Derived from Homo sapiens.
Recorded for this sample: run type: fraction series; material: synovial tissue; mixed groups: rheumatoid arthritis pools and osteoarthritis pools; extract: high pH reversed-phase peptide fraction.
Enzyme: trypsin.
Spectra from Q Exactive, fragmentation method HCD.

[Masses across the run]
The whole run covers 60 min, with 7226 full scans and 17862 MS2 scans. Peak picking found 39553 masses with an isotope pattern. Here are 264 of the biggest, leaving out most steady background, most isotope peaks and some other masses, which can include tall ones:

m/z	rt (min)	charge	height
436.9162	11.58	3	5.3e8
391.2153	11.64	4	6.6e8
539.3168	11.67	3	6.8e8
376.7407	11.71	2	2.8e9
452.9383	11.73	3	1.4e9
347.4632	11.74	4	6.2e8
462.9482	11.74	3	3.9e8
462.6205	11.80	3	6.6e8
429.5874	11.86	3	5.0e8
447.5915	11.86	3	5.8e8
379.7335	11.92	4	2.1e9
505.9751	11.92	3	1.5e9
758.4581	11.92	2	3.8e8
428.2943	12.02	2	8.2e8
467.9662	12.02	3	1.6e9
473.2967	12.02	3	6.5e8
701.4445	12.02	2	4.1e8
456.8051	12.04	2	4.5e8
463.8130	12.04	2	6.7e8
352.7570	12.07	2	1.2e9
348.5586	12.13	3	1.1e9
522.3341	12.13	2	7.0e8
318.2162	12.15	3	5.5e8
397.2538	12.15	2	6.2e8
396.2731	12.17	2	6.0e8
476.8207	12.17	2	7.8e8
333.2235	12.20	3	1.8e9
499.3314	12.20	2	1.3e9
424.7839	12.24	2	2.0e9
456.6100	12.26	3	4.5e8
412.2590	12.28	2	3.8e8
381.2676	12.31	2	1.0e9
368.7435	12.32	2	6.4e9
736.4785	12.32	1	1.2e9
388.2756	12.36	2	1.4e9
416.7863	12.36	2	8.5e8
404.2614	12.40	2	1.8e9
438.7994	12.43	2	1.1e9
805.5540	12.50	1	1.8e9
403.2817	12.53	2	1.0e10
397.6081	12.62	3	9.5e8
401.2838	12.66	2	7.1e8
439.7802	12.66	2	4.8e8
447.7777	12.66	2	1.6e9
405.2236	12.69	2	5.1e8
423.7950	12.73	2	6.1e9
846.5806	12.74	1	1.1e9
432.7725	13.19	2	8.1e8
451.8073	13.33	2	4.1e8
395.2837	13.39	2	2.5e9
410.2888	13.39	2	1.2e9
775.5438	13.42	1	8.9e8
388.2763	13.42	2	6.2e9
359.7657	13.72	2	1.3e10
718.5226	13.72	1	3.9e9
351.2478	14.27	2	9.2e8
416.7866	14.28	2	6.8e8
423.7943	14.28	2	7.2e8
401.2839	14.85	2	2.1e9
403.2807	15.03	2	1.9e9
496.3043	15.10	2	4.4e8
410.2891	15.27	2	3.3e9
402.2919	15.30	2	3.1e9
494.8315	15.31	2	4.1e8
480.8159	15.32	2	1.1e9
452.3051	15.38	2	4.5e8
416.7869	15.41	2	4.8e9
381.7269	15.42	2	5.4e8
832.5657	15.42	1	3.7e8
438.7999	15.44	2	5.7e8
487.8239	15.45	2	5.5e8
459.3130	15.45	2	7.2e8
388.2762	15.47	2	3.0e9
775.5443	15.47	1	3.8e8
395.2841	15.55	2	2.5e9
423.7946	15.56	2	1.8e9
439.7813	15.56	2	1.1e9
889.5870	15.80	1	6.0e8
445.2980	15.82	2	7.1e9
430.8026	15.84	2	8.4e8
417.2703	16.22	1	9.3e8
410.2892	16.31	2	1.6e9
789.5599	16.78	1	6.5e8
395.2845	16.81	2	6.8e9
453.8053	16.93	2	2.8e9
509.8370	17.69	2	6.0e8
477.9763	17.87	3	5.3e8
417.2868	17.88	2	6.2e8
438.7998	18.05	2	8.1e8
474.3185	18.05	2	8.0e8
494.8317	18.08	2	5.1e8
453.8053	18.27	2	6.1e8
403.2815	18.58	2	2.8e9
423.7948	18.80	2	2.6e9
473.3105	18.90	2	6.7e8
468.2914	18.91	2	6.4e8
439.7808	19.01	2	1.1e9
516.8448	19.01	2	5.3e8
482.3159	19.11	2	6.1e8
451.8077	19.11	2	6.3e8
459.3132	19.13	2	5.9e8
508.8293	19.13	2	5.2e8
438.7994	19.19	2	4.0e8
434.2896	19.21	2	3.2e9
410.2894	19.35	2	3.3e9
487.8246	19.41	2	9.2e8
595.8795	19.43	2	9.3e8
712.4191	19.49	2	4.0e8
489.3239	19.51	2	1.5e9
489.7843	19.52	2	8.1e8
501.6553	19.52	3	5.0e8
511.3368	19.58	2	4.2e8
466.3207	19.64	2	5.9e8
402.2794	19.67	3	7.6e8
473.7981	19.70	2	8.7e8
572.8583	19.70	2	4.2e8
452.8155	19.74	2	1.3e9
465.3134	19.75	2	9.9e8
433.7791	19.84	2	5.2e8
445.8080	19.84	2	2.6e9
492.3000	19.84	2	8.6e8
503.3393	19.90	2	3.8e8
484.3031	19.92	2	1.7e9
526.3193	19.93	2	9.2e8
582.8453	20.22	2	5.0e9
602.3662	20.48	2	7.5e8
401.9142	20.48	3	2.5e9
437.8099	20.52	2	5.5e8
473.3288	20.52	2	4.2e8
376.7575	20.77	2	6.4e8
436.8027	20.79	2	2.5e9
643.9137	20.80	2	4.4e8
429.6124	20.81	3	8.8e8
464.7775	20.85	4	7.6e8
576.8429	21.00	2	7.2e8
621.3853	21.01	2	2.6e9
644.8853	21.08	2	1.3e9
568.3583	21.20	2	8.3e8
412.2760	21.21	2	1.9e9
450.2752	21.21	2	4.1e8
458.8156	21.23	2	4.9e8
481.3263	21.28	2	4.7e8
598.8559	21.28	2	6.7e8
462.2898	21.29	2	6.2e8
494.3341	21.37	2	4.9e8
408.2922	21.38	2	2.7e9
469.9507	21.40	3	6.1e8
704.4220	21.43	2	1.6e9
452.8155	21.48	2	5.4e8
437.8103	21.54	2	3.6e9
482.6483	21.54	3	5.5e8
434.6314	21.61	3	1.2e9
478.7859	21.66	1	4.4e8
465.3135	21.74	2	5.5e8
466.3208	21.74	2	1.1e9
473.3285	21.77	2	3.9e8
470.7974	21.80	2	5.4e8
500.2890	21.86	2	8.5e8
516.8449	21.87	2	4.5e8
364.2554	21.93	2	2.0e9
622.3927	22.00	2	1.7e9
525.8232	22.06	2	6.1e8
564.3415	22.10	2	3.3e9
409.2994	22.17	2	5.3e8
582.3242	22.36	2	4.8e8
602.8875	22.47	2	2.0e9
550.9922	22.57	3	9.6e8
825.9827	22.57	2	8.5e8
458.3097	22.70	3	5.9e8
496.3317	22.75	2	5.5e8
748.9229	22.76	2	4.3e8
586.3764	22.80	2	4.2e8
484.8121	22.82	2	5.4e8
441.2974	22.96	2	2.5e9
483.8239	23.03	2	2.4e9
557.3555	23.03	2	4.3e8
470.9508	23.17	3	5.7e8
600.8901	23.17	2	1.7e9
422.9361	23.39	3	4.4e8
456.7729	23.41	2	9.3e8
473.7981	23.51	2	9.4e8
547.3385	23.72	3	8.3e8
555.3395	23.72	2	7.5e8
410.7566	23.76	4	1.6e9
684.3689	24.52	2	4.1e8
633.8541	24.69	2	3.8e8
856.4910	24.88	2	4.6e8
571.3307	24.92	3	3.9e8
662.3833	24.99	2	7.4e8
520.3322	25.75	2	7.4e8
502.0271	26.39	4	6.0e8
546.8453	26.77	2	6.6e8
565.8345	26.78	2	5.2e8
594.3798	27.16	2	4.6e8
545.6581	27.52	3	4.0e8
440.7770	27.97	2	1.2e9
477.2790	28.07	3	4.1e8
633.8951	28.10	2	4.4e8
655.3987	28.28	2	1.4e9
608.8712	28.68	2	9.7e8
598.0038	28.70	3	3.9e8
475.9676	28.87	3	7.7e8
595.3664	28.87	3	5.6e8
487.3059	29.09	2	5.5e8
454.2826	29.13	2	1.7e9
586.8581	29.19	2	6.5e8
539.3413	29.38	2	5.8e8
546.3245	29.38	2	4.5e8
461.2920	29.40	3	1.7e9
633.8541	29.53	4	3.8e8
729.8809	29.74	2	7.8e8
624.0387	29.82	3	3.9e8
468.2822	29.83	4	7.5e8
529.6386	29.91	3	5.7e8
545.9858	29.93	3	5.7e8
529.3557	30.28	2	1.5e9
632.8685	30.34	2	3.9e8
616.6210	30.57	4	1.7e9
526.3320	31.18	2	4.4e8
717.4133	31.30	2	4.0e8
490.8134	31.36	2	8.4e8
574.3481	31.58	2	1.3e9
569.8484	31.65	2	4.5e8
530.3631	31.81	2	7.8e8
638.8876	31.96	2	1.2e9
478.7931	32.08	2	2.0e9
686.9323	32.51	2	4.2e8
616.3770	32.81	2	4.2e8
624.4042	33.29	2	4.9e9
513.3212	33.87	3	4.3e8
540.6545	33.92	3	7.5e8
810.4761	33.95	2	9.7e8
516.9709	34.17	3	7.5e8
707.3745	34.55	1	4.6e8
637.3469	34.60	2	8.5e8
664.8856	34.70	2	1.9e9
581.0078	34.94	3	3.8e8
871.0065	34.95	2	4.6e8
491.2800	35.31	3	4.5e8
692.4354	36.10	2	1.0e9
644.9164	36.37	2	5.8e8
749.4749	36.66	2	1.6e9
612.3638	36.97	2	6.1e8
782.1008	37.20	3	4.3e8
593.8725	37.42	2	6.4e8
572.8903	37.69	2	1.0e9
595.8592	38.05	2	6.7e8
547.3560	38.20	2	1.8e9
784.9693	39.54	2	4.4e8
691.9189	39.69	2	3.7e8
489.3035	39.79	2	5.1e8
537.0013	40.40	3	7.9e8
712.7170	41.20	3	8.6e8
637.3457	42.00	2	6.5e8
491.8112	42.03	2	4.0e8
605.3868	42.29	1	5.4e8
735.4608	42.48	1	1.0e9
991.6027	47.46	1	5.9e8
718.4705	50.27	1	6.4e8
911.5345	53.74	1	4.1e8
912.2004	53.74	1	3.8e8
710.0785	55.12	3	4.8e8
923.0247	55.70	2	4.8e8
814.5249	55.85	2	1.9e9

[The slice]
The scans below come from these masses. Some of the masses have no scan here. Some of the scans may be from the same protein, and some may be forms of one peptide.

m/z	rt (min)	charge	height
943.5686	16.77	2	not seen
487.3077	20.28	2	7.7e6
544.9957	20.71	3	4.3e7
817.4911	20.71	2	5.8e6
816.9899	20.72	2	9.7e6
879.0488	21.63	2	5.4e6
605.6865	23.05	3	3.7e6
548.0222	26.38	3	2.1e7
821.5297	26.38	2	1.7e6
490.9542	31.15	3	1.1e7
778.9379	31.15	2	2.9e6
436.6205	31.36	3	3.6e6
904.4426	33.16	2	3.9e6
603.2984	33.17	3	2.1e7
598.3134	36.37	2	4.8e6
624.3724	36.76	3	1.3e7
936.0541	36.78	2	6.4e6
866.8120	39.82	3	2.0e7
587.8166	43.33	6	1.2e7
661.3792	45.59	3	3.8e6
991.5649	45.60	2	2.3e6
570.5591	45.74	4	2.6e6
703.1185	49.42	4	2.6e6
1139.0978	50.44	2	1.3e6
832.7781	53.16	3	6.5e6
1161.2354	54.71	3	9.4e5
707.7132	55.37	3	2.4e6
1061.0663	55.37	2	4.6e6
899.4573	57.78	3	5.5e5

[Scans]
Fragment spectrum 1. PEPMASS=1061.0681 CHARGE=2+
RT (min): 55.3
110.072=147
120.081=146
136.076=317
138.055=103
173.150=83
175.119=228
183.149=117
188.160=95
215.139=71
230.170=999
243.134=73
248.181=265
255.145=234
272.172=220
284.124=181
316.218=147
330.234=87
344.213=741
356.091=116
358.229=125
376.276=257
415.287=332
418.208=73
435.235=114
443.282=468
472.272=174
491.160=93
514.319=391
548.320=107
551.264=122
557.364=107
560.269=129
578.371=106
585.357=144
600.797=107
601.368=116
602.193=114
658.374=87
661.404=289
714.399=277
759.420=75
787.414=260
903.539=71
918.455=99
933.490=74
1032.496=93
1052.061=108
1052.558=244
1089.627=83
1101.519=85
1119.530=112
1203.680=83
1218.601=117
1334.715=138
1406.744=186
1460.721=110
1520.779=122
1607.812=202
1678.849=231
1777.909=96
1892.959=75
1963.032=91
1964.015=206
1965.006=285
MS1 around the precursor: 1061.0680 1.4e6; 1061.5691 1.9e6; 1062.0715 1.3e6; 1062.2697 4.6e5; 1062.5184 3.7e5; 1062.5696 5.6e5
Matches:
#1 (+229.16)-NVASGEMNSVLEILYPR 99%
From: Cartilage acidic protein 1 (CRTAC1, Q9NQ79)
Identified fragments: 136.08 is immonium Y | 175.12 is y1 | 215.14 is int. LE-CO | 230.17 is intact tag | 243.13 is int. LE | 255.15 is y2-NH3 | 272.17 is y2 | 316.22 is a1 | 344.21 is b1 | 415.29 is a2 | 418.21 is y3-NH3 | 435.24 is y3 | 443.28 is b2 | 514.32 is b3 | 548.32 is y4 | 658.37 is b5 | 661.40 is y5 | 759.42 is a6 | 787.41 is b6 | 903.54 is y7 | 918.46 is b7 | 1032.50 is b8 | 1052.06 is precursor-H2O²⁺ | 1052.56 is precursor-NH3²⁺ | 1089.63 is y9 | 1101.52 is b9-H2O | 1119.53 is b9 | 1203.68 is y10 | 1218.60 is b10 | 1334.72 is y11 | 1460.72 is b12 | 1520.78 is y13 | 1607.81 is y14 | 1678.85 is y15 | 1777.91 is y16

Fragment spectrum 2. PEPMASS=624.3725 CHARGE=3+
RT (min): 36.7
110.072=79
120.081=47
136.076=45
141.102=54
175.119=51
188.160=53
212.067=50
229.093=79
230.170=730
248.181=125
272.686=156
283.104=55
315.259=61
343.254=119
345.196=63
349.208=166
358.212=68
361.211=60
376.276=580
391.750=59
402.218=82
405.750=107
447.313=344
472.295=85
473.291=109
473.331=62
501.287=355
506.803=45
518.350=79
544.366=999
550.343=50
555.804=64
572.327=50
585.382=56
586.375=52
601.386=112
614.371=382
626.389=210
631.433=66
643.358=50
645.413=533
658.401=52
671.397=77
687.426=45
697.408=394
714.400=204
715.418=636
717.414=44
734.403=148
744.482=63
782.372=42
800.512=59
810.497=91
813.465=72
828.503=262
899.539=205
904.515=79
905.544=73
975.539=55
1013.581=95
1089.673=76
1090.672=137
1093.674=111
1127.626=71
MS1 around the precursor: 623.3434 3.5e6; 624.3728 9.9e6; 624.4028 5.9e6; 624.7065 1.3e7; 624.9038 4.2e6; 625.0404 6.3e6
Matches:
#1 (+229.16)-DGVLTLANNVTPAK(+229.16) 99%
From: Microtubule-associated protein 4 (MAP4, P27816)
Identified fragments: 229.09 is int. NN | 230.17 is intact tag | 272.69 is y3²⁺ | 345.20 is b1 | 376.28 is y1 | 402.22 is b2 | 447.31 is y2 | 473.29 is a3 | 501.29 is b3 | 544.37 is y3 | 586.38 is a4 | 614.37 is b4 | 645.41 is y4 | 687.43 is a5 | 697.41 is b5-H2O | 715.42 is b5 | 744.48 is y5 | 800.51 is a6 | 810.50 is b6-H2O | 828.50 is b6 | 899.54 is b7 | 1013.58 is b8 | 1127.63 is b9

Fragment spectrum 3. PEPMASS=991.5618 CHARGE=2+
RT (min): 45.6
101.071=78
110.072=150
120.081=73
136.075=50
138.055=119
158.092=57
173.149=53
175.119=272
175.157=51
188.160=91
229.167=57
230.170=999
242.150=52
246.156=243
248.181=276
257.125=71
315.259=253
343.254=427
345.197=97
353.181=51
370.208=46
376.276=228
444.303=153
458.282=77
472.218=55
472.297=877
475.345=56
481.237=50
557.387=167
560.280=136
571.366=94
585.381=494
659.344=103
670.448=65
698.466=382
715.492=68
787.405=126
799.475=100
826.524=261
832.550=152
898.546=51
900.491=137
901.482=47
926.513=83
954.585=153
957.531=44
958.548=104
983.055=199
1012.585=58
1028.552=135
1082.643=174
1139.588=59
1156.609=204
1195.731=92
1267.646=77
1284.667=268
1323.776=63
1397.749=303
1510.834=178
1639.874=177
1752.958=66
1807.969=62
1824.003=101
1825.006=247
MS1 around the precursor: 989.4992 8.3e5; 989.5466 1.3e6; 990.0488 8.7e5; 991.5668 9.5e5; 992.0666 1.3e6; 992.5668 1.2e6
Matches:
#1 (+229.16)-LEILQQQLQVANEAR 99%
From: Nuclear mitotic apparatus protein 1 (NUMA1, Q14980)
Identified fragments: 101.07 is immonium Q | 158.09 is y1-NH3 | 175.12 is y1 | 230.17 is intact tag | 242.15 is int. LQ | 246.16 is y2 | 257.13 is int. QQ | 315.26 is a1 | 343.25 is b1 | 370.21 is int. LQQ | 444.30 is a2 | 472.22 is y4-NH3 | 472.30 is b2 | 557.39 is a3 | 560.28 is y5 | 585.38 is b3 | 659.34 is y6 | 698.47 is b4 | 787.41 is y7 | 826.52 is b5 | 900.49 is y8 | 954.59 is b6 | 983.06 is precursor-NH3²⁺ | 1028.55 is y9 | 1082.64 is b7 | 1139.59 is y10-NH3 | 1156.61 is y10 | 1195.73 is b8 | 1267.65 is y11-NH3 | 1284.67 is y11 | 1323.78 is b9 | 1397.75 is y12 | 1510.83 is y13 | 1639.87 is y14

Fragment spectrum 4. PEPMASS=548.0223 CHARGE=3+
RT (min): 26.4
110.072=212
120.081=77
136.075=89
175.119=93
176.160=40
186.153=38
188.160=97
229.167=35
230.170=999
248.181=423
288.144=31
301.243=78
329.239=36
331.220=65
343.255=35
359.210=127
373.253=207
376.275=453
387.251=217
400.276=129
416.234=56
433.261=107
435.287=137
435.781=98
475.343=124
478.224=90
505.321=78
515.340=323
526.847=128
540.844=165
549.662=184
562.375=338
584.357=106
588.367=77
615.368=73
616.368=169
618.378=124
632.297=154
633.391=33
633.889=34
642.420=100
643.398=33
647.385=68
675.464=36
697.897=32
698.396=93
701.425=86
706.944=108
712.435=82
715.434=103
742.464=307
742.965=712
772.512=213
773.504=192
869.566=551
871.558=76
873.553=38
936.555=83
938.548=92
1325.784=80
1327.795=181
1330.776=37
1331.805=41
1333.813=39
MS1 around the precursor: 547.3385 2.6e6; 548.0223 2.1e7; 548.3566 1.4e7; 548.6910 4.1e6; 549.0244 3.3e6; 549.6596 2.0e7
Matches:
#1 (+229.16)-EGK(+229.16)PPISVK(+229.16) 99%
From: AP-1 complex subunit mu-1 (AP1M1, Q9BXS5)
Identified fragments: 230.17 is intact tag | 331.22 is a1 | 359.21 is b1 | 376.28 is y1 | 387.25 is b3²⁺ | 416.23 is b2 | 435.29 is y6²⁺ | 435.78 is b4²⁺ | 475.34 is y2 | 540.84 is b6²⁺ | 562.38 is y3 | 584.36 is b7²⁺ | 633.89 is b8²⁺ | 642.42 is y8²⁺ | 675.46 is y4 | 772.51 is y5 | 773.50 is b3 | 869.57 is y6

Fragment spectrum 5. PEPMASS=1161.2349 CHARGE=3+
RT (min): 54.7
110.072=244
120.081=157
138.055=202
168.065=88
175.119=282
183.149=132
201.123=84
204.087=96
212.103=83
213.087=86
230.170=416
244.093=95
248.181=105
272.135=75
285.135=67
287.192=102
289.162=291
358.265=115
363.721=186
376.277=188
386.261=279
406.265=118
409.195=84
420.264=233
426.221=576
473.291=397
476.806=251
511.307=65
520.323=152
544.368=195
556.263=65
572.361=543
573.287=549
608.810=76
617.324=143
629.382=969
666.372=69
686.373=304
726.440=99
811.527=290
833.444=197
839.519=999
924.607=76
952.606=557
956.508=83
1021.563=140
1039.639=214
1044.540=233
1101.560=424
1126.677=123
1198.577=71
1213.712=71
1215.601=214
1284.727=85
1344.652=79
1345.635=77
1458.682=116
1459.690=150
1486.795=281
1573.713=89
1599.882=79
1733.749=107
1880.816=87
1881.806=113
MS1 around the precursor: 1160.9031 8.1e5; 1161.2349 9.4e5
Matches:
#1 (+229.16)-GVSVGPILSSSASDIFC(+57.02)DNENGPNFLFHNR at M+2 99%
From: Cartilage acidic protein 1 (CRTAC1, Q9NQ79)
Identified fragments: 110.07 is immonium H | 120.08 is immonium F | 175.12 is y1 | 201.12 is int. LS | 212.10 is int. PN | 230.17 is intact tag | 244.09 is int. NE | 272.14 is y2-NH3 | 285.14 is int. FH | 287.19 is b1 | 289.16 is y2 | 358.27 is a2 | 386.26 is b2 | 409.20 is y3-NH3 | 426.22 is y3 | 473.29 is b3 | 544.37 is a4 | 556.26 is y4-NH3 | 572.36 is b4 | 573.29 is y4 | 629.38 is b5 | 686.37 is y5 | 726.44 is b6 | 811.53 is a7 | 833.44 is y6 | 839.52 is b7 | 924.61 is a8 | 952.61 is b8 | 1039.64 is b9 | 1044.54 is y8 | 1101.56 is y9 | 1126.68 is b10 | 1198.58 is y10-NH3 | 1215.60 is y10 | 1284.73 is b12 | 1344.65 is y11 | 1458.68 is y12 | 1459.69 is y12 isotope | 1486.80 is b14 | 1573.71 is y13 | 1599.88 is b15 | 1733.75 is y14 | 1880.82 is y15 | 1881.81 is y15 isotope

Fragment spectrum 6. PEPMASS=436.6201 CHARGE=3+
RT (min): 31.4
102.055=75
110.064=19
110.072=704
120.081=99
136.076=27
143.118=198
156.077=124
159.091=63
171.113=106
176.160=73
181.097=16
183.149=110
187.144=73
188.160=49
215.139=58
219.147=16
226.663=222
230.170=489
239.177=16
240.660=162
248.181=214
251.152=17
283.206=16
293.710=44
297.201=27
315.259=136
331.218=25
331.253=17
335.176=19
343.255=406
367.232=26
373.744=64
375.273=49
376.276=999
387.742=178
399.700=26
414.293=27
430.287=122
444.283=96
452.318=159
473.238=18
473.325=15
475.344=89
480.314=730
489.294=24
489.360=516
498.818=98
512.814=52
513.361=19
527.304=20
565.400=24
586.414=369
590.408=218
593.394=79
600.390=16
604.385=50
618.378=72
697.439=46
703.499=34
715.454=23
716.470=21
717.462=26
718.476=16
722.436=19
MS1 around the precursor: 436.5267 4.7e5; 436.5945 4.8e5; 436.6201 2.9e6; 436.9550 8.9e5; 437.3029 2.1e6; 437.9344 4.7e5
Matches:
#1 (+229.16)-LHLEPIK(+229.16) 85%
#2 (+229.16)-LHLEPLK(+229.16) 10%
From: Ryanodine receptor 1 (RYR1, P21817) (or a close relative)
Identified fragments (best match): 102.06 is immonium E | 110.07 is immonium H | 230.17 is intact tag | 240.66 is b2²⁺ | 251.15 is int. HL | 293.71 is y3²⁺ | 297.20 is b3²⁺ | 315.26 is a1 | 343.26 is b1 | 376.28 is y1 | 452.32 is a2 | 480.31 is b2 | 489.36 is y2 | 565.40 is a3 | 586.41 is y3 | 593.39 is b3 | 697.44 is y4-H2O | 715.45 is y4 | 722.44 is b4

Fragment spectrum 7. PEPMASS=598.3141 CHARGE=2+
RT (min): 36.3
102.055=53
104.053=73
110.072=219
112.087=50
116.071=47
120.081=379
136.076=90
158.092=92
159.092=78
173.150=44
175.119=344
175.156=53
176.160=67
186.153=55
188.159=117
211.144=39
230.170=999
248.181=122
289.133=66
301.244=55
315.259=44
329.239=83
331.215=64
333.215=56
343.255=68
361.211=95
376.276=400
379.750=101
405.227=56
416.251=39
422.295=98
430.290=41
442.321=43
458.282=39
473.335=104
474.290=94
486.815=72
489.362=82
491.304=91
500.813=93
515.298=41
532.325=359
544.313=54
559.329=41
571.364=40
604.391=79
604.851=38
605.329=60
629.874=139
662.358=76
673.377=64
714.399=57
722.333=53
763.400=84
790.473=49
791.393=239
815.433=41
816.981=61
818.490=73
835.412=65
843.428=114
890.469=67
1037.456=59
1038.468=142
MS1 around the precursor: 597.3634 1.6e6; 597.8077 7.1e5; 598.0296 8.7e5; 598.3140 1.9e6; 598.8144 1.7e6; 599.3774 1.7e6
Matches:
#1 (+229.16)-MLMGEVMR 99%
From: V-type proton ATPase subunit D (ATP6V1D, Q9Y5K8)
Identified fragments: 102.06 is immonium E | 104.05 is immonium M | 112.09 is immonium R-NH3 | 158.09 is y1-NH3 | 175.12 is y1 | 230.17 is intact tag | 289.13 is y2-NH3 | 333.22 is a1 | 361.21 is b1 | 405.23 is y3 | 474.29 is b2 | 605.33 is b3 | 662.36 is b4 | 722.33 is y6 | 763.40 is a5 | 791.39 is b5 | 835.41 is y7 | 890.47 is b6

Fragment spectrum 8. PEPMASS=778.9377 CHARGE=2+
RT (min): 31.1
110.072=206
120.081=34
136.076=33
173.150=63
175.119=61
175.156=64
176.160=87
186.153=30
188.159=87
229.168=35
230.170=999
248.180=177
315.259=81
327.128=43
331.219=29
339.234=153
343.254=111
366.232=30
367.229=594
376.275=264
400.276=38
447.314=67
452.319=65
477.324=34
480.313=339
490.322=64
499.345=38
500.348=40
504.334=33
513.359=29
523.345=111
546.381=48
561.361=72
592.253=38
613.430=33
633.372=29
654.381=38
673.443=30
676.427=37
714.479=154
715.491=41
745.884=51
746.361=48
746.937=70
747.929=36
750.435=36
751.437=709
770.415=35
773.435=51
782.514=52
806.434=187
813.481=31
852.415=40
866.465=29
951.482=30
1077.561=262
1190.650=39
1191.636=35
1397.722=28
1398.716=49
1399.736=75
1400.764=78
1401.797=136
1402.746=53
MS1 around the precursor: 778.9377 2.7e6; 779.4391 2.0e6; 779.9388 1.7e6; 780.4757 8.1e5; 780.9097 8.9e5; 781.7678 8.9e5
Matches:
#1 (+229.16)-HLPNDPMFK(+229.16) 99%
From: Citrate synthase, mitochondrial (CS, O75390)
Identified fragments: 110.07 is immonium H | 120.08 is immonium F | 230.17 is intact tag | 327.13 is int. PND | 339.23 is a1 | 367.23 is b1 | 376.28 is y1 | 452.32 is a2 | 480.31 is b2 | 523.35 is y2 | 654.38 is y3 | 751.44 is y4 | 806.43 is b5 | 866.47 is y5 | 1077.56 is y7 | 1190.65 is y8

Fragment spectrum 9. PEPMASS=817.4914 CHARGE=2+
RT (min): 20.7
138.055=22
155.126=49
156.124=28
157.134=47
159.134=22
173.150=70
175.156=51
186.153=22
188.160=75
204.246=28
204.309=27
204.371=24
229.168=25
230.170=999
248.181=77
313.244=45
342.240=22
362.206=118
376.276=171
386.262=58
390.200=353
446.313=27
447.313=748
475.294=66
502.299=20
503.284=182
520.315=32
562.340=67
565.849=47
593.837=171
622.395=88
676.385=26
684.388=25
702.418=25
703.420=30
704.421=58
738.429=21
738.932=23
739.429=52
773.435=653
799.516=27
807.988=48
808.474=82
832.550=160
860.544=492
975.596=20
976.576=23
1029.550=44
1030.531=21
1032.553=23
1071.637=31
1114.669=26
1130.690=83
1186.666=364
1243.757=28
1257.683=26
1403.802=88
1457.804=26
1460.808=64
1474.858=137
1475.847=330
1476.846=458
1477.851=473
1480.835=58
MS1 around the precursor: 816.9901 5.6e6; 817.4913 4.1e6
Matches:
#1 (+229.16)-C(+57.02)IK(+229.16)PNDAK(+229.16) at M+1 99%
From: Unconventional myosin-Ic (MYO1C, O00159)
Identified fragments: 230.17 is intact tag | 362.21 is a1 | 376.28 is y1 | 390.20 is b1 | 447.31 is y2 | 475.29 is a2 | 503.28 is b2 | 562.34 is y3 | 565.85 is y6²⁺ | 593.84 is b6²⁺ | 622.40 is y7²⁺ | 676.39 is y4 | 684.39 is int. K(+229.16)PND | 773.44 is y5 | 807.99 is precursor-H2O²⁺ | 808.47 is precursor-NH3²⁺ | 832.55 is a3 | 860.54 is b3 | 1071.64 is b5 | 1130.69 is y6 | 1186.67 is b6

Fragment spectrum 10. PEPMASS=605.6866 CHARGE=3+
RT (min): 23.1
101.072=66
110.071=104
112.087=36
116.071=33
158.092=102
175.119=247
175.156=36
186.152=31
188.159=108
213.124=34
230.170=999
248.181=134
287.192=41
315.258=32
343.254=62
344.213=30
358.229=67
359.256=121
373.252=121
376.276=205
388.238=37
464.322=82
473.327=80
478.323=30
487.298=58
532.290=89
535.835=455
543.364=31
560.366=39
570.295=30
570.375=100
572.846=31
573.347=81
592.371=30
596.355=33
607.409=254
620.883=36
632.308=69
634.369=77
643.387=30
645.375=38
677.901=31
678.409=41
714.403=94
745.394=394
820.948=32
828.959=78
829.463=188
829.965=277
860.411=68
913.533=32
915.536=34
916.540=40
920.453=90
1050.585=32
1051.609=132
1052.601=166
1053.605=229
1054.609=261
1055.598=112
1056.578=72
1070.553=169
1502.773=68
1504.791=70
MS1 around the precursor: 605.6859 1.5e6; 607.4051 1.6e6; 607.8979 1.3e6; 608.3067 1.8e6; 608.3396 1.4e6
Matches:
#1 (+229.16)-GTK(+229.16)PIDLGNGQTR 99%
From: Fumarylacetoacetase (FAH, P16930)
Identified fragments: 101.07 is immonium Q | 112.09 is immonium R-NH3 | 158.09 is y1-NH3 | 175.12 is y1 | 230.17 is intact tag | 287.19 is b1 | 373.25 is b3²⁺ | 388.24 is b2 | 478.32 is b5²⁺ | 535.84 is b6²⁺ | 592.37 is b7²⁺ | 620.88 is b8²⁺ | 632.31 is y6 | 677.90 is b9²⁺ | 678.41 is b9²⁺ isotope | 714.40 is y11²⁺ | 745.39 is y7 | 860.41 is y8 | 1070.55 is y10

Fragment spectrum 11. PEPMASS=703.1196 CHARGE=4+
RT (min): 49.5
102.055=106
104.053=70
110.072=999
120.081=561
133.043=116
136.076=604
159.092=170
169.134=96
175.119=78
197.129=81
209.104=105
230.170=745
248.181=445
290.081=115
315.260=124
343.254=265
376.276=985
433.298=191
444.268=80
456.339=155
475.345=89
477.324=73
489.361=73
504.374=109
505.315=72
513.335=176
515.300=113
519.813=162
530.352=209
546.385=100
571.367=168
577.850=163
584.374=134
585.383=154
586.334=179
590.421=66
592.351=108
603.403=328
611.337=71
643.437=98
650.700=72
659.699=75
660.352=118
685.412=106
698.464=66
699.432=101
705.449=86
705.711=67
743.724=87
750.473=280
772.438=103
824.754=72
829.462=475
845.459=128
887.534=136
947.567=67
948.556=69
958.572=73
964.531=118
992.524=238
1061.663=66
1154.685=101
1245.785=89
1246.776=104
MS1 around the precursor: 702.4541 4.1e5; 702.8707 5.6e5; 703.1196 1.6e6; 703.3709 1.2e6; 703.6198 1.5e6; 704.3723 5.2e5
Matches:
#1 (+229.16)-IIDGGSGYLC(+57.02)EMEPVAHFGLGK(+229.16) at M+1 99%
From: Cartilage acidic protein 1 (CRTAC1, Q9NQ79)
Identified fragments: 102.06 is immonium E | 104.05 is immonium M | 110.07 is immonium H | 120.08 is immonium F | 133.04 is immonium C(cam) | 136.08 is immonium Y | 169.13 is int. PV-CO | 197.13 is int. PV | 209.10 is int. AH | 230.17 is intact tag | 290.08 is int. C(+57.02)E | 315.26 is a1 | 343.25 is b1 | 376.28 is y1 | 433.30 is y2 | 444.27 is y6²⁺ | 456.34 is b2 | 546.39 is y3 | 571.37 is b3 | 577.85 is y9²⁺ | 603.40 is y4 | 685.41 is b5 | 750.47 is y5 | 772.44 is b6 | 829.46 is b7 | 887.53 is y6 | 958.57 is y7 | 964.53 is a8 | 992.52 is b8 | 1154.69 is y9

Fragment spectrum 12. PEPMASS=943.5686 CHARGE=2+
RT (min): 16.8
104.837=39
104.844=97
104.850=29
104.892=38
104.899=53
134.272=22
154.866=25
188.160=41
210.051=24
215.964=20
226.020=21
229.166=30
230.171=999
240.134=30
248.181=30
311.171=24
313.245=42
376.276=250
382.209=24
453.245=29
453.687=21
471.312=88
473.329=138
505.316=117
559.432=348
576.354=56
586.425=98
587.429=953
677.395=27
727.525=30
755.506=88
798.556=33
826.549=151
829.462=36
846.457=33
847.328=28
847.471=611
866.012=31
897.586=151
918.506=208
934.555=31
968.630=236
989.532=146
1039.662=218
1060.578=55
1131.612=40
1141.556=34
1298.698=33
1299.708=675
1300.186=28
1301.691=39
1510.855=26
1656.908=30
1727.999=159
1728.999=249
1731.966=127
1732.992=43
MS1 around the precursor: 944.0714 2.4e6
Matches:
#1 (+229.16)-K(+229.16)PAAAAAP(+15.99)GTAEK(+229.16) 75%
From: Serpin H1 (SERPINH1, P50454), if the peptide is right
Identified fragments: 230.17 is intact tag | 240.13 is int. PAA | 311.17 is int. PAAA | 376.28 is y1 | 382.21 is int. PAAAA | 453.25 is int. PAAAAA | 505.32 is y2 | 559.43 is a1 | 576.35 is y3 | 587.43 is b1 | 677.40 is y4 | 727.53 is a3 | 755.51 is b3 | 798.56 is a4 | 826.55 is b4 | 829.46 is y6-H2O | 847.47 is y6 | 897.59 is b5 | 918.51 is y7 | 934.56 is precursor-H2O²⁺ | 968.63 is b6 | 989.53 is y8 | 1039.66 is b7 | 1060.58 is y9 | 1131.61 is y10 | 1299.71 is y12 | 1510.86 is b12

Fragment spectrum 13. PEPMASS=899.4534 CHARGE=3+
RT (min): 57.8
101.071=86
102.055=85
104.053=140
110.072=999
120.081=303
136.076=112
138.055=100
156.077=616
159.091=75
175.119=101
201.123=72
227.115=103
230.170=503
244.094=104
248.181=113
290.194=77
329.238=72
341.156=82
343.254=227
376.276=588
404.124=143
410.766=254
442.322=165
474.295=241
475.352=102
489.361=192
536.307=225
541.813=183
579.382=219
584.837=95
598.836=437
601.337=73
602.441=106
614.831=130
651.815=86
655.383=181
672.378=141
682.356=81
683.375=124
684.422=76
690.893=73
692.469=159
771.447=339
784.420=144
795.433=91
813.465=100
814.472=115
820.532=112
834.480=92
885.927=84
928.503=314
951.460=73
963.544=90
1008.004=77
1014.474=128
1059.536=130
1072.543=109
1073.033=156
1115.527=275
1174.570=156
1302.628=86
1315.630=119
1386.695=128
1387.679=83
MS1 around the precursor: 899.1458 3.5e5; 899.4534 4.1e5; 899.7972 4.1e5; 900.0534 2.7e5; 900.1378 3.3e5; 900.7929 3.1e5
Matches:
#1 (+229.16)-IMPLEDMNEFTTHILEVINAH 90%
From: Replication protein A 32 kDa subunit (RPA2, P15927)
Identified fragments: 102.06 is immonium E | 104.05 is immonium M | 110.07 is immonium H | 120.08 is immonium F | 156.08 is y1 | 227.12 is y2 | 230.17 is intact tag | 341.16 is y3 | 343.25 is b1 | 474.30 is b2 | 682.36 is y6 | 684.42 is b4 | 795.43 is y7 | 813.47 is b5 | 885.93 is b13-H2O²⁺ | 928.50 is b6 | 951.46 is b14²⁺ | 1008.00 is b15²⁺ | 1059.54 is b7 | 1072.54 is b16²⁺ | 1302.63 is b9

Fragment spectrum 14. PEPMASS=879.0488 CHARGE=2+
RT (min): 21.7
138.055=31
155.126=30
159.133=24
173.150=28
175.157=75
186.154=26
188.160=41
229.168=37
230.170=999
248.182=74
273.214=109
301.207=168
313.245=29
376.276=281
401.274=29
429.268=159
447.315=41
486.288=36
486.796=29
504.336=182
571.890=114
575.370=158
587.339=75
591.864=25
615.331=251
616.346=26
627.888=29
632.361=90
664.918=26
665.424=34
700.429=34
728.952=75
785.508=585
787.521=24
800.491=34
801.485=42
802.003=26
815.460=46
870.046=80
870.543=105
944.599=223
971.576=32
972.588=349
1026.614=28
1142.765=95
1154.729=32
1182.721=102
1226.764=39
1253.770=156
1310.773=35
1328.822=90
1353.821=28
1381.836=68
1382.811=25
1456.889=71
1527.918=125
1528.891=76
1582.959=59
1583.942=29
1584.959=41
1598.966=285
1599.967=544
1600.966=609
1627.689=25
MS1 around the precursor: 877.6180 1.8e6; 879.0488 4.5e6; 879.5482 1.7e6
Matches:
#1 (+229.16)-AQGEK(+229.16)PLAGAK(+229.16) 99%
From: S-adenosylhomocysteine hydrolase-like protein 1 (AHCYL1, O43865) (or a close relative)
Identified fragments: 230.17 is intact tag | 273.21 is a1 | 301.21 is b1 | 376.28 is y1 | 401.27 is a2 | 429.27 is b2 | 447.32 is y2 | 486.29 is b3 | 486.80 is b5²⁺ | 504.34 is y3 | 571.89 is y7²⁺ | 575.37 is y4 | 587.34 is a4 | 591.86 is b7²⁺ | 615.33 is b4 | 627.89 is y8-NH3²⁺ | 664.92 is y9²⁺ | 665.42 is y9²⁺ isotope | 728.95 is y10²⁺ | 785.51 is y6 | 870.05 is precursor-H2O²⁺ | 870.54 is precursor-NH3²⁺ | 944.60 is a5 | 972.59 is b5 | 1142.77 is y7 | 1154.73 is a7 | 1182.72 is b7 | 1253.77 is b8 | 1310.77 is b9 | 1328.82 is y9 | 1353.82 is a10 | 1381.84 is b10 | 1456.89 is y10

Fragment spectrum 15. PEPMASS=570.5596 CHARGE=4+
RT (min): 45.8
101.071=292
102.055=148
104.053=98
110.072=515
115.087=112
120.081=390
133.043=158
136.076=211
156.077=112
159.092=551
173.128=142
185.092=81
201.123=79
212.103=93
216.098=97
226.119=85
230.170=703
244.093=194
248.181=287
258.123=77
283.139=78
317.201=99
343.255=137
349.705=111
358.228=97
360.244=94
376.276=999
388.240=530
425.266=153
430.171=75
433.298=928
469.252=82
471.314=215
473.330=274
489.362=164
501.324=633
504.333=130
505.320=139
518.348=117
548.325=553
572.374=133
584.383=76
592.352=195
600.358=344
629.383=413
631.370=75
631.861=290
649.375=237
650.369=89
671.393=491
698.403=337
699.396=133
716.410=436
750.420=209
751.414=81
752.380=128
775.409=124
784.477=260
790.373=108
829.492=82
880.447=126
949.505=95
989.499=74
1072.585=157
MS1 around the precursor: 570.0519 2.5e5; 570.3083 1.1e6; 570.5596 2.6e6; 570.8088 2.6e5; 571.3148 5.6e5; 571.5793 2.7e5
Matches:
#1 (+229.16)-SALQSINEWAAQTTDGK(+229.16) at M+1 99%
From: Serpin H1 (SERPINH1, P50454)
Identified fragments: 101.07 is immonium Q | 102.06 is immonium E | 159.09 is immonium W | 173.13 is int. SI-CO | 201.12 is int. SI | 216.10 is int. QS | 230.17 is intact tag | 244.09 is int. NE | 258.12 is int. WA | 317.20 is b1 | 360.24 is a2 | 376.28 is y1 | 388.24 is b2 | 430.17 is int. NEW | 433.30 is y2 | 473.33 is a3 | 501.32 is b3 | 548.33 is y3 | 629.38 is b4 | 649.38 is y4 | 698.40 is b5-H2O | 716.41 is b5 | 750.42 is y5 | 829.49 is b6 | 880.45 is y14-H2O²⁺ | 1072.59 is b8

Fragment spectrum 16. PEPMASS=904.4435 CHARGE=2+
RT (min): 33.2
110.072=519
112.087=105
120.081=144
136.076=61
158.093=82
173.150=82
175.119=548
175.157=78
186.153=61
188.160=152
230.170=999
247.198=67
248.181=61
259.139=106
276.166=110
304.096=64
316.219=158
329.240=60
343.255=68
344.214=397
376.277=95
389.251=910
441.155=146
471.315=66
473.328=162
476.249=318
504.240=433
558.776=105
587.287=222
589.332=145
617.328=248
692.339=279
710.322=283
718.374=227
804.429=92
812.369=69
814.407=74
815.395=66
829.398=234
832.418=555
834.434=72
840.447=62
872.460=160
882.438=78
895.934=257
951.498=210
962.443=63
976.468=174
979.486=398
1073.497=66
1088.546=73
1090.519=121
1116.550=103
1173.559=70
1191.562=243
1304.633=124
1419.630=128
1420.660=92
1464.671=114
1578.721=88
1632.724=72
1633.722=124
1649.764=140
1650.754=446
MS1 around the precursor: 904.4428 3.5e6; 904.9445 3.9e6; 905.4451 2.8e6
Matches:
#1 (+229.16)-NC(+57.02)LTNFHGMDLTR 99%
From: Small ribosomal subunit protein eS1 (RPS3A, P61247)
Identified fragments: 110.07 is immonium H | 112.09 is immonium R-NH3 | 120.08 is immonium F | 158.09 is y1-NH3 | 175.12 is y1 | 230.17 is intact tag | 259.14 is y2-NH3 | 276.17 is y2 | 304.10 is int. GMD | 316.22 is a1 | 344.21 is b1 | 389.25 is y3 | 441.16 is int. HGMD | 476.25 is a2 | 504.24 is b2 | 558.78 is b7²⁺ | 587.29 is b8²⁺ | 589.33 is a3 | 617.33 is b3 | 692.34 is y6 | 710.32 is b10²⁺ | 718.37 is b4 | 812.37 is y7-NH3 | 814.41 is b5-H2O | 815.40 is b5-NH3 | 829.40 is y7 | 832.42 is b5 | 895.93 is precursor-NH3²⁺ | 951.50 is a6 | 976.47 is y8 | 979.49 is b6 | 1088.55 is a7 | 1090.52 is y9 | 1116.55 is b7 | 1173.56 is b8 | 1191.56 is y10 | 1419.63 is b10 | 1464.67 is y12

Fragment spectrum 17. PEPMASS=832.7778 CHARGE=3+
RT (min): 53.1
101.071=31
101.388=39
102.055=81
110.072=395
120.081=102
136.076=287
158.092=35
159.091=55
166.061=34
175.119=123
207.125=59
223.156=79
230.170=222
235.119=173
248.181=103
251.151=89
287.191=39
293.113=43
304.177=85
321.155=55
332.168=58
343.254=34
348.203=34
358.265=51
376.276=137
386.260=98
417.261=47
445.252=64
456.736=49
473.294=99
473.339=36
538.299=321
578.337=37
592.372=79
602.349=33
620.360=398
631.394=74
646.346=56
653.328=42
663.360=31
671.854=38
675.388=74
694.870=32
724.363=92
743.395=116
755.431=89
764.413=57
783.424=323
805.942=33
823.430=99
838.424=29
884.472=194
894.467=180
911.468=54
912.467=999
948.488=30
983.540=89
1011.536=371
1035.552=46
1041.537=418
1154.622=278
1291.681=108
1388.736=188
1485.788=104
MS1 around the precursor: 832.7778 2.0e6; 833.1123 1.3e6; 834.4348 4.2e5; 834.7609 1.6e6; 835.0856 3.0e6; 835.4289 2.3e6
Matches:
#1 (+229.16)-GVSFYEVPPHLFAVADTVYR 99%
From: Unconventional myosin-Ic (MYO1C, O00159)
Identified fragments: 102.06 is immonium E | 110.07 is immonium H | 120.08 is immonium F | 136.08 is immonium Y | 158.09 is y1-NH3 | 175.12 is y1 | 207.13 is int. PH-CO | 223.16 is int. HL-CO | 230.17 is intact tag | 235.12 is int. PH | 251.15 is int. HL | 287.19 is b1 | 293.11 is int. YE | 321.16 is y2-NH3 | 348.20 is int. PHL | 358.27 is a2 | 386.26 is b2 | 473.29 is b3 | 538.30 is y4 | 602.35 is b4-H2O | 620.36 is b4 | 646.35 is y11²⁺ | 653.33 is y5 | 663.36 is int. PPHLFA | 671.85 is b10²⁺ | 694.87 is y12²⁺ | 724.36 is y6 | 743.40 is y13²⁺ | 755.43 is a5 | 783.42 is b5 | 823.43 is y7 | 884.47 is a6 | 894.47 is y8 | 912.47 is b6 | 983.54 is a7 | 1011.54 is b7 | 1041.54 is y9 | 1154.62 is y10 | 1291.68 is y11 | 1388.74 is y12 | 1485.79 is y13

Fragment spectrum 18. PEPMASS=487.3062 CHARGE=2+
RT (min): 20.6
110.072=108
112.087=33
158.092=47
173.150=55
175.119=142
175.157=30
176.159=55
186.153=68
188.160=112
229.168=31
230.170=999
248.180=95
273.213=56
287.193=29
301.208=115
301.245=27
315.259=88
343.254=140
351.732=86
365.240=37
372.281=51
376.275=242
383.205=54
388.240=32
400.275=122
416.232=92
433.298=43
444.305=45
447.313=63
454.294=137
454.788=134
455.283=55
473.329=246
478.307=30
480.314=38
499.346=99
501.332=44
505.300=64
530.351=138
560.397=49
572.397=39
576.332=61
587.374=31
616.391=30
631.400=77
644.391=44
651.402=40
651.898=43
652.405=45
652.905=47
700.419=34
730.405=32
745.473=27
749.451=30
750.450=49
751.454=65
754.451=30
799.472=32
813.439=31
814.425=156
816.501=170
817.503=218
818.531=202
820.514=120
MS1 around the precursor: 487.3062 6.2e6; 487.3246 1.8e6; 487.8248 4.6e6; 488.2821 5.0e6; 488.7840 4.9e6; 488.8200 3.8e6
Matches:
#1 (+229.16)-VLGSNVR 30%
#2 (+229.16)-GVLSRGR 25%
From: Guanylate cyclase soluble subunit beta-1 (GUCY1B1, Q02153), if the peptide is right
Identified fragments (best match): 112.09 is immonium R-NH3 | 158.09 is y1-NH3 | 175.12 is y1 | 230.17 is intact tag | 301.25 is a1 | 478.31 is precursor-H2O²⁺ | 499.35 is b3 | 700.42 is b5 | 799.47 is b6

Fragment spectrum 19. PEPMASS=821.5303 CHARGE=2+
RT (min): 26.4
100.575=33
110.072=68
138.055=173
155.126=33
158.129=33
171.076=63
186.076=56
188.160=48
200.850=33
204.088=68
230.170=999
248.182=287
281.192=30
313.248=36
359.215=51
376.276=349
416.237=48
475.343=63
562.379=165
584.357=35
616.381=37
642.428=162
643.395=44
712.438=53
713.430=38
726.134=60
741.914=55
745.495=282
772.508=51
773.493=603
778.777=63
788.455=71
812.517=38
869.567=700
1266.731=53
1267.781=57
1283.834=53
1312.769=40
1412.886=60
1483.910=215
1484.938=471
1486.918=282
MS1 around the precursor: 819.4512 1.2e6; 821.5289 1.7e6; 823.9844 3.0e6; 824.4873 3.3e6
Same neutral mass as scan 4, in a different charge state and at about the same time. The peaks in common include that scan's b3, b7²⁺, y1, y2, y3, y5, y6 and y8²⁺.
Matches:
#1 (+229.16)-EGK(+229.16)PPISVK(+229.16) 99%
From: AP-1 complex subunit mu-1 (AP1M1, Q9BXS5)
Identified fragments: 230.17 is intact tag | 359.22 is b1 | 376.28 is y1 | 416.24 is b2 | 475.34 is y2 | 562.38 is y3 | 584.36 is b7²⁺ | 642.43 is y8²⁺ | 745.50 is a3 | 772.51 is y5 | 773.49 is b3 | 812.52 is precursor-H2O²⁺ | 869.57 is y6 | 1283.83 is y8

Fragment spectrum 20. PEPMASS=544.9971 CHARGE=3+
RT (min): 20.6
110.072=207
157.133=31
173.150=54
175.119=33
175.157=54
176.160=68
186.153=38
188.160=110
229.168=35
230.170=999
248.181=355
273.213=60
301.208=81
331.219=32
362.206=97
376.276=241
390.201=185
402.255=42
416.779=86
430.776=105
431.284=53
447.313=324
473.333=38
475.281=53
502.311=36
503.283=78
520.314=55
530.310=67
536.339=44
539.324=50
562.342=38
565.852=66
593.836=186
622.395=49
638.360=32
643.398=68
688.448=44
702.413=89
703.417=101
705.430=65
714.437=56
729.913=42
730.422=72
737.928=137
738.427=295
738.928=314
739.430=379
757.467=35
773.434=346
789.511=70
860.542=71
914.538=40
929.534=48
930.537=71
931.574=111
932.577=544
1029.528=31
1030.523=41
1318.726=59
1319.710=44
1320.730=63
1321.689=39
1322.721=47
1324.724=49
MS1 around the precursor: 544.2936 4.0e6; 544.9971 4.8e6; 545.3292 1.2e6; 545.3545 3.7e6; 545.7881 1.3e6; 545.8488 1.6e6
Matches:
#1 (+229.16)-C(+57.02)IK(+229.16)PNDAK(+229.16) 99%
From: Unconventional myosin-Ic (MYO1C, O00159)
Identified fragments: 230.17 is intact tag | 362.21 is a1 | 376.28 is y1 | 390.20 is b1 | 430.78 is b3²⁺ | 447.31 is y2 | 503.28 is b2 | 539.32 is precursor-NH3³⁺ | 562.34 is y3 | 565.85 is y6²⁺ | 593.84 is b6²⁺ | 622.40 is y7²⁺ | 773.43 is y5 | 860.54 is b3

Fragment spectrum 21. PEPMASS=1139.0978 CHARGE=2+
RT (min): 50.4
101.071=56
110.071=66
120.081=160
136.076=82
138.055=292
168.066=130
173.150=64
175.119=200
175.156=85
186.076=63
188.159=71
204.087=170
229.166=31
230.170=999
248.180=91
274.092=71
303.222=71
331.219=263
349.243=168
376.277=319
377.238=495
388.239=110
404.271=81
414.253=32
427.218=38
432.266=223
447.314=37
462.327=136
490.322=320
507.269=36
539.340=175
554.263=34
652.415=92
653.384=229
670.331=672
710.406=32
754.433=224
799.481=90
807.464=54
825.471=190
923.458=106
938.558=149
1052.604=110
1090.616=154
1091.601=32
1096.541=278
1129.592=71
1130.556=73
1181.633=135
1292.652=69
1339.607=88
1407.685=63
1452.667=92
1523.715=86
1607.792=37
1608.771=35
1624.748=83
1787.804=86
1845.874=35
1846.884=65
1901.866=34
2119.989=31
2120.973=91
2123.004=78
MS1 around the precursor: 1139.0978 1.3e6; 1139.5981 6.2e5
Matches:
#1 (+229.16)-FIYTALNEPTIDYGFQR 99%
From: Transcription factor COE2 (EBF2, Q9HAK2) (or a close relative)
Identified fragments: 101.07 is immonium Q | 120.08 is immonium F | 136.08 is immonium Y | 175.12 is y1 | 230.17 is intact tag | 349.24 is a1 | 377.24 is b1 | 427.22 is int. PTID | 462.33 is a2 | 490.32 is b2 | 507.27 is y4 | 653.38 is b3 | 670.33 is y5 | 754.43 is b4 | 807.46 is b5-H2O | 825.47 is b5 | 938.56 is b6 | 1052.60 is b7 | 1096.54 is y9 | 1181.63 is b8

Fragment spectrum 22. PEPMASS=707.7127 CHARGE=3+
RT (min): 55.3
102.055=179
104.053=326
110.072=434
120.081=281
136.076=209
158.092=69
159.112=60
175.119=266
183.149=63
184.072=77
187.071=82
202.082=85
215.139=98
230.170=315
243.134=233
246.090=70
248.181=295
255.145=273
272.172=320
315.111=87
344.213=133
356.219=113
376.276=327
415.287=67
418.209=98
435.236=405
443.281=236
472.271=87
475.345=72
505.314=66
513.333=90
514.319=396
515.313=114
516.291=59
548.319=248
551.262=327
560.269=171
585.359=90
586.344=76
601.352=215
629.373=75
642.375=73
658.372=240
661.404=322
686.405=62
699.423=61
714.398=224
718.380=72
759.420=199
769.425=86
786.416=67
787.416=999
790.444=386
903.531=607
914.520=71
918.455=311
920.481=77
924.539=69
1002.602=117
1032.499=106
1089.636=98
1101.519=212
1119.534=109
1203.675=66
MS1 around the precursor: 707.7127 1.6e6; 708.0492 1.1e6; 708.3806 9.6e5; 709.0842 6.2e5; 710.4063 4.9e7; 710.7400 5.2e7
Same neutral mass as scan 1, in a different charge state and at about the same time. Shared peaks include that scan's y1, y2, y3, y4, y5, y7, y9 and y10.
Matches:
#1 (+229.16)-NVASGEMNSVLEILYPR 99%
From: Cartilage acidic protein 1 (CRTAC1, Q9NQ79)
Identified fragments: 102.06 is immonium E | 104.05 is immonium M | 136.08 is immonium Y | 158.09 is y1-NH3 | 175.12 is y1 | 184.07 is int. NS-H2O | 187.07 is int. GE | 202.08 is int. NS | 215.14 is int. LE-CO | 230.17 is intact tag | 243.13 is int. LE | 246.09 is int. MN | 255.15 is y2-NH3 | 272.17 is y2 | 344.21 is b1 | 356.22 is int. LEI | 415.29 is a2 | 418.21 is y3-NH3 | 435.24 is y3 | 443.28 is b2 | 514.32 is b3 | 548.32 is y4 | 601.35 is b4 | 658.37 is b5 | 661.40 is y5 | 759.42 is a6 | 787.42 is b6 | 790.44 is y6 | 903.53 is y7 | 918.46 is b7 | 1002.60 is y8 | 1032.50 is b8 | 1089.64 is y9 | 1101.52 is b9-H2O | 1119.53 is b9 | 1203.68 is y10

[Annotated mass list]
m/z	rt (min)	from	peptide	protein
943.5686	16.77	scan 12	(+229.16)-K(+229.16)PAAAAAP(+15.99)GTAEK(+229.16) (uncertain)	SERPINH1, if the peptide is right
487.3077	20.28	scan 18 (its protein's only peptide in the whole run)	(+229.16)-VLGSNVR (only a guess)	GUCY1B1, if the peptide is right (rests on one peptide)
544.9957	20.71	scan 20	(+229.16)-C(+57.02)IK(+229.16)PNDAK(+229.16)	MYO1C
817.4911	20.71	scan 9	(+229.16)-C(+57.02)IK(+229.16)PNDAK(+229.16) at M+1	MYO1C
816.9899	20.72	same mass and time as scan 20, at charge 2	(+229.16)-C(+57.02)IK(+229.16)PNDAK(+229.16)	MYO1C
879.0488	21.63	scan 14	(+229.16)-AQGEK(+229.16)PLAGAK(+229.16)	AHCYL1 (or a close relative)
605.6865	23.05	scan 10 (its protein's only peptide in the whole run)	(+229.16)-GTK(+229.16)PIDLGNGQTR	FAH (rests on one peptide)
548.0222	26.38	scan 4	(+229.16)-EGK(+229.16)PPISVK(+229.16)	AP1M1
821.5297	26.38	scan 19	(+229.16)-EGK(+229.16)PPISVK(+229.16)	AP1M1
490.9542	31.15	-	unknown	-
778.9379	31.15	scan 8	(+229.16)-HLPNDPMFK(+229.16)	CS
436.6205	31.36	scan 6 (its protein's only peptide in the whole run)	(+229.16)-LHLEPIK(+229.16)	RYR1 (or a close relative) (rests on one peptide)
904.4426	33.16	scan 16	(+229.16)-NC(+57.02)LTNFHGMDLTR	RPS3A
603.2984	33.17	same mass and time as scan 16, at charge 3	(+229.16)-NC(+57.02)LTNFHGMDLTR	RPS3A
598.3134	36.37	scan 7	(+229.16)-MLMGEVMR	ATP6V1D
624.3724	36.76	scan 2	(+229.16)-DGVLTLANNVTPAK(+229.16)	MAP4
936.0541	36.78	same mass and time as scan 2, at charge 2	(+229.16)-DGVLTLANNVTPAK(+229.16)	MAP4
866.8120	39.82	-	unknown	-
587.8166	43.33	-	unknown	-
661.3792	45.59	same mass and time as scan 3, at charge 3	(+229.16)-LEILQQQLQVANEAR	NUMA1
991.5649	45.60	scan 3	(+229.16)-LEILQQQLQVANEAR	NUMA1
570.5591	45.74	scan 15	(+229.16)-SALQSINEWAAQTTDGK(+229.16) at M+1	SERPINH1
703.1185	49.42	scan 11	(+229.16)-IIDGGSGYLC(+57.02)EMEPVAHFGLGK(+229.16) at M+1	CRTAC1
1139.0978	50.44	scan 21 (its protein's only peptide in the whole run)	(+229.16)-FIYTALNEPTIDYGFQR	EBF2 (or a close relative) (rests on one peptide)
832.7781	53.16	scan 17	(+229.16)-GVSFYEVPPHLFAVADTVYR	MYO1C
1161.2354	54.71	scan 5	(+229.16)-GVSVGPILSSSASDIFC(+57.02)DNENGPNFLFHNR at M+2	CRTAC1
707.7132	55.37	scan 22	(+229.16)-NVASGEMNSVLEILYPR	CRTAC1
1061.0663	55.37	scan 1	(+229.16)-NVASGEMNSVLEILYPR	CRTAC1
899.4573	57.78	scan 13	(+229.16)-IMPLEDMNEFTTHILEVINAH	RPA2

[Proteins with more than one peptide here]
- Scans 1, 5, 11 and 22: 3 peptides of Cartilage acidic protein 1 (CRTAC1, Q9NQ79). These scans cover residues 242-271, 476-497 and 516-532 of its 661 residues.
- Scans 9, 17 and 20: 2 peptides of Unconventional myosin-Ic (MYO1C, O00159). These scans cover residues 106-125 and 625-632 of its 1063 residues.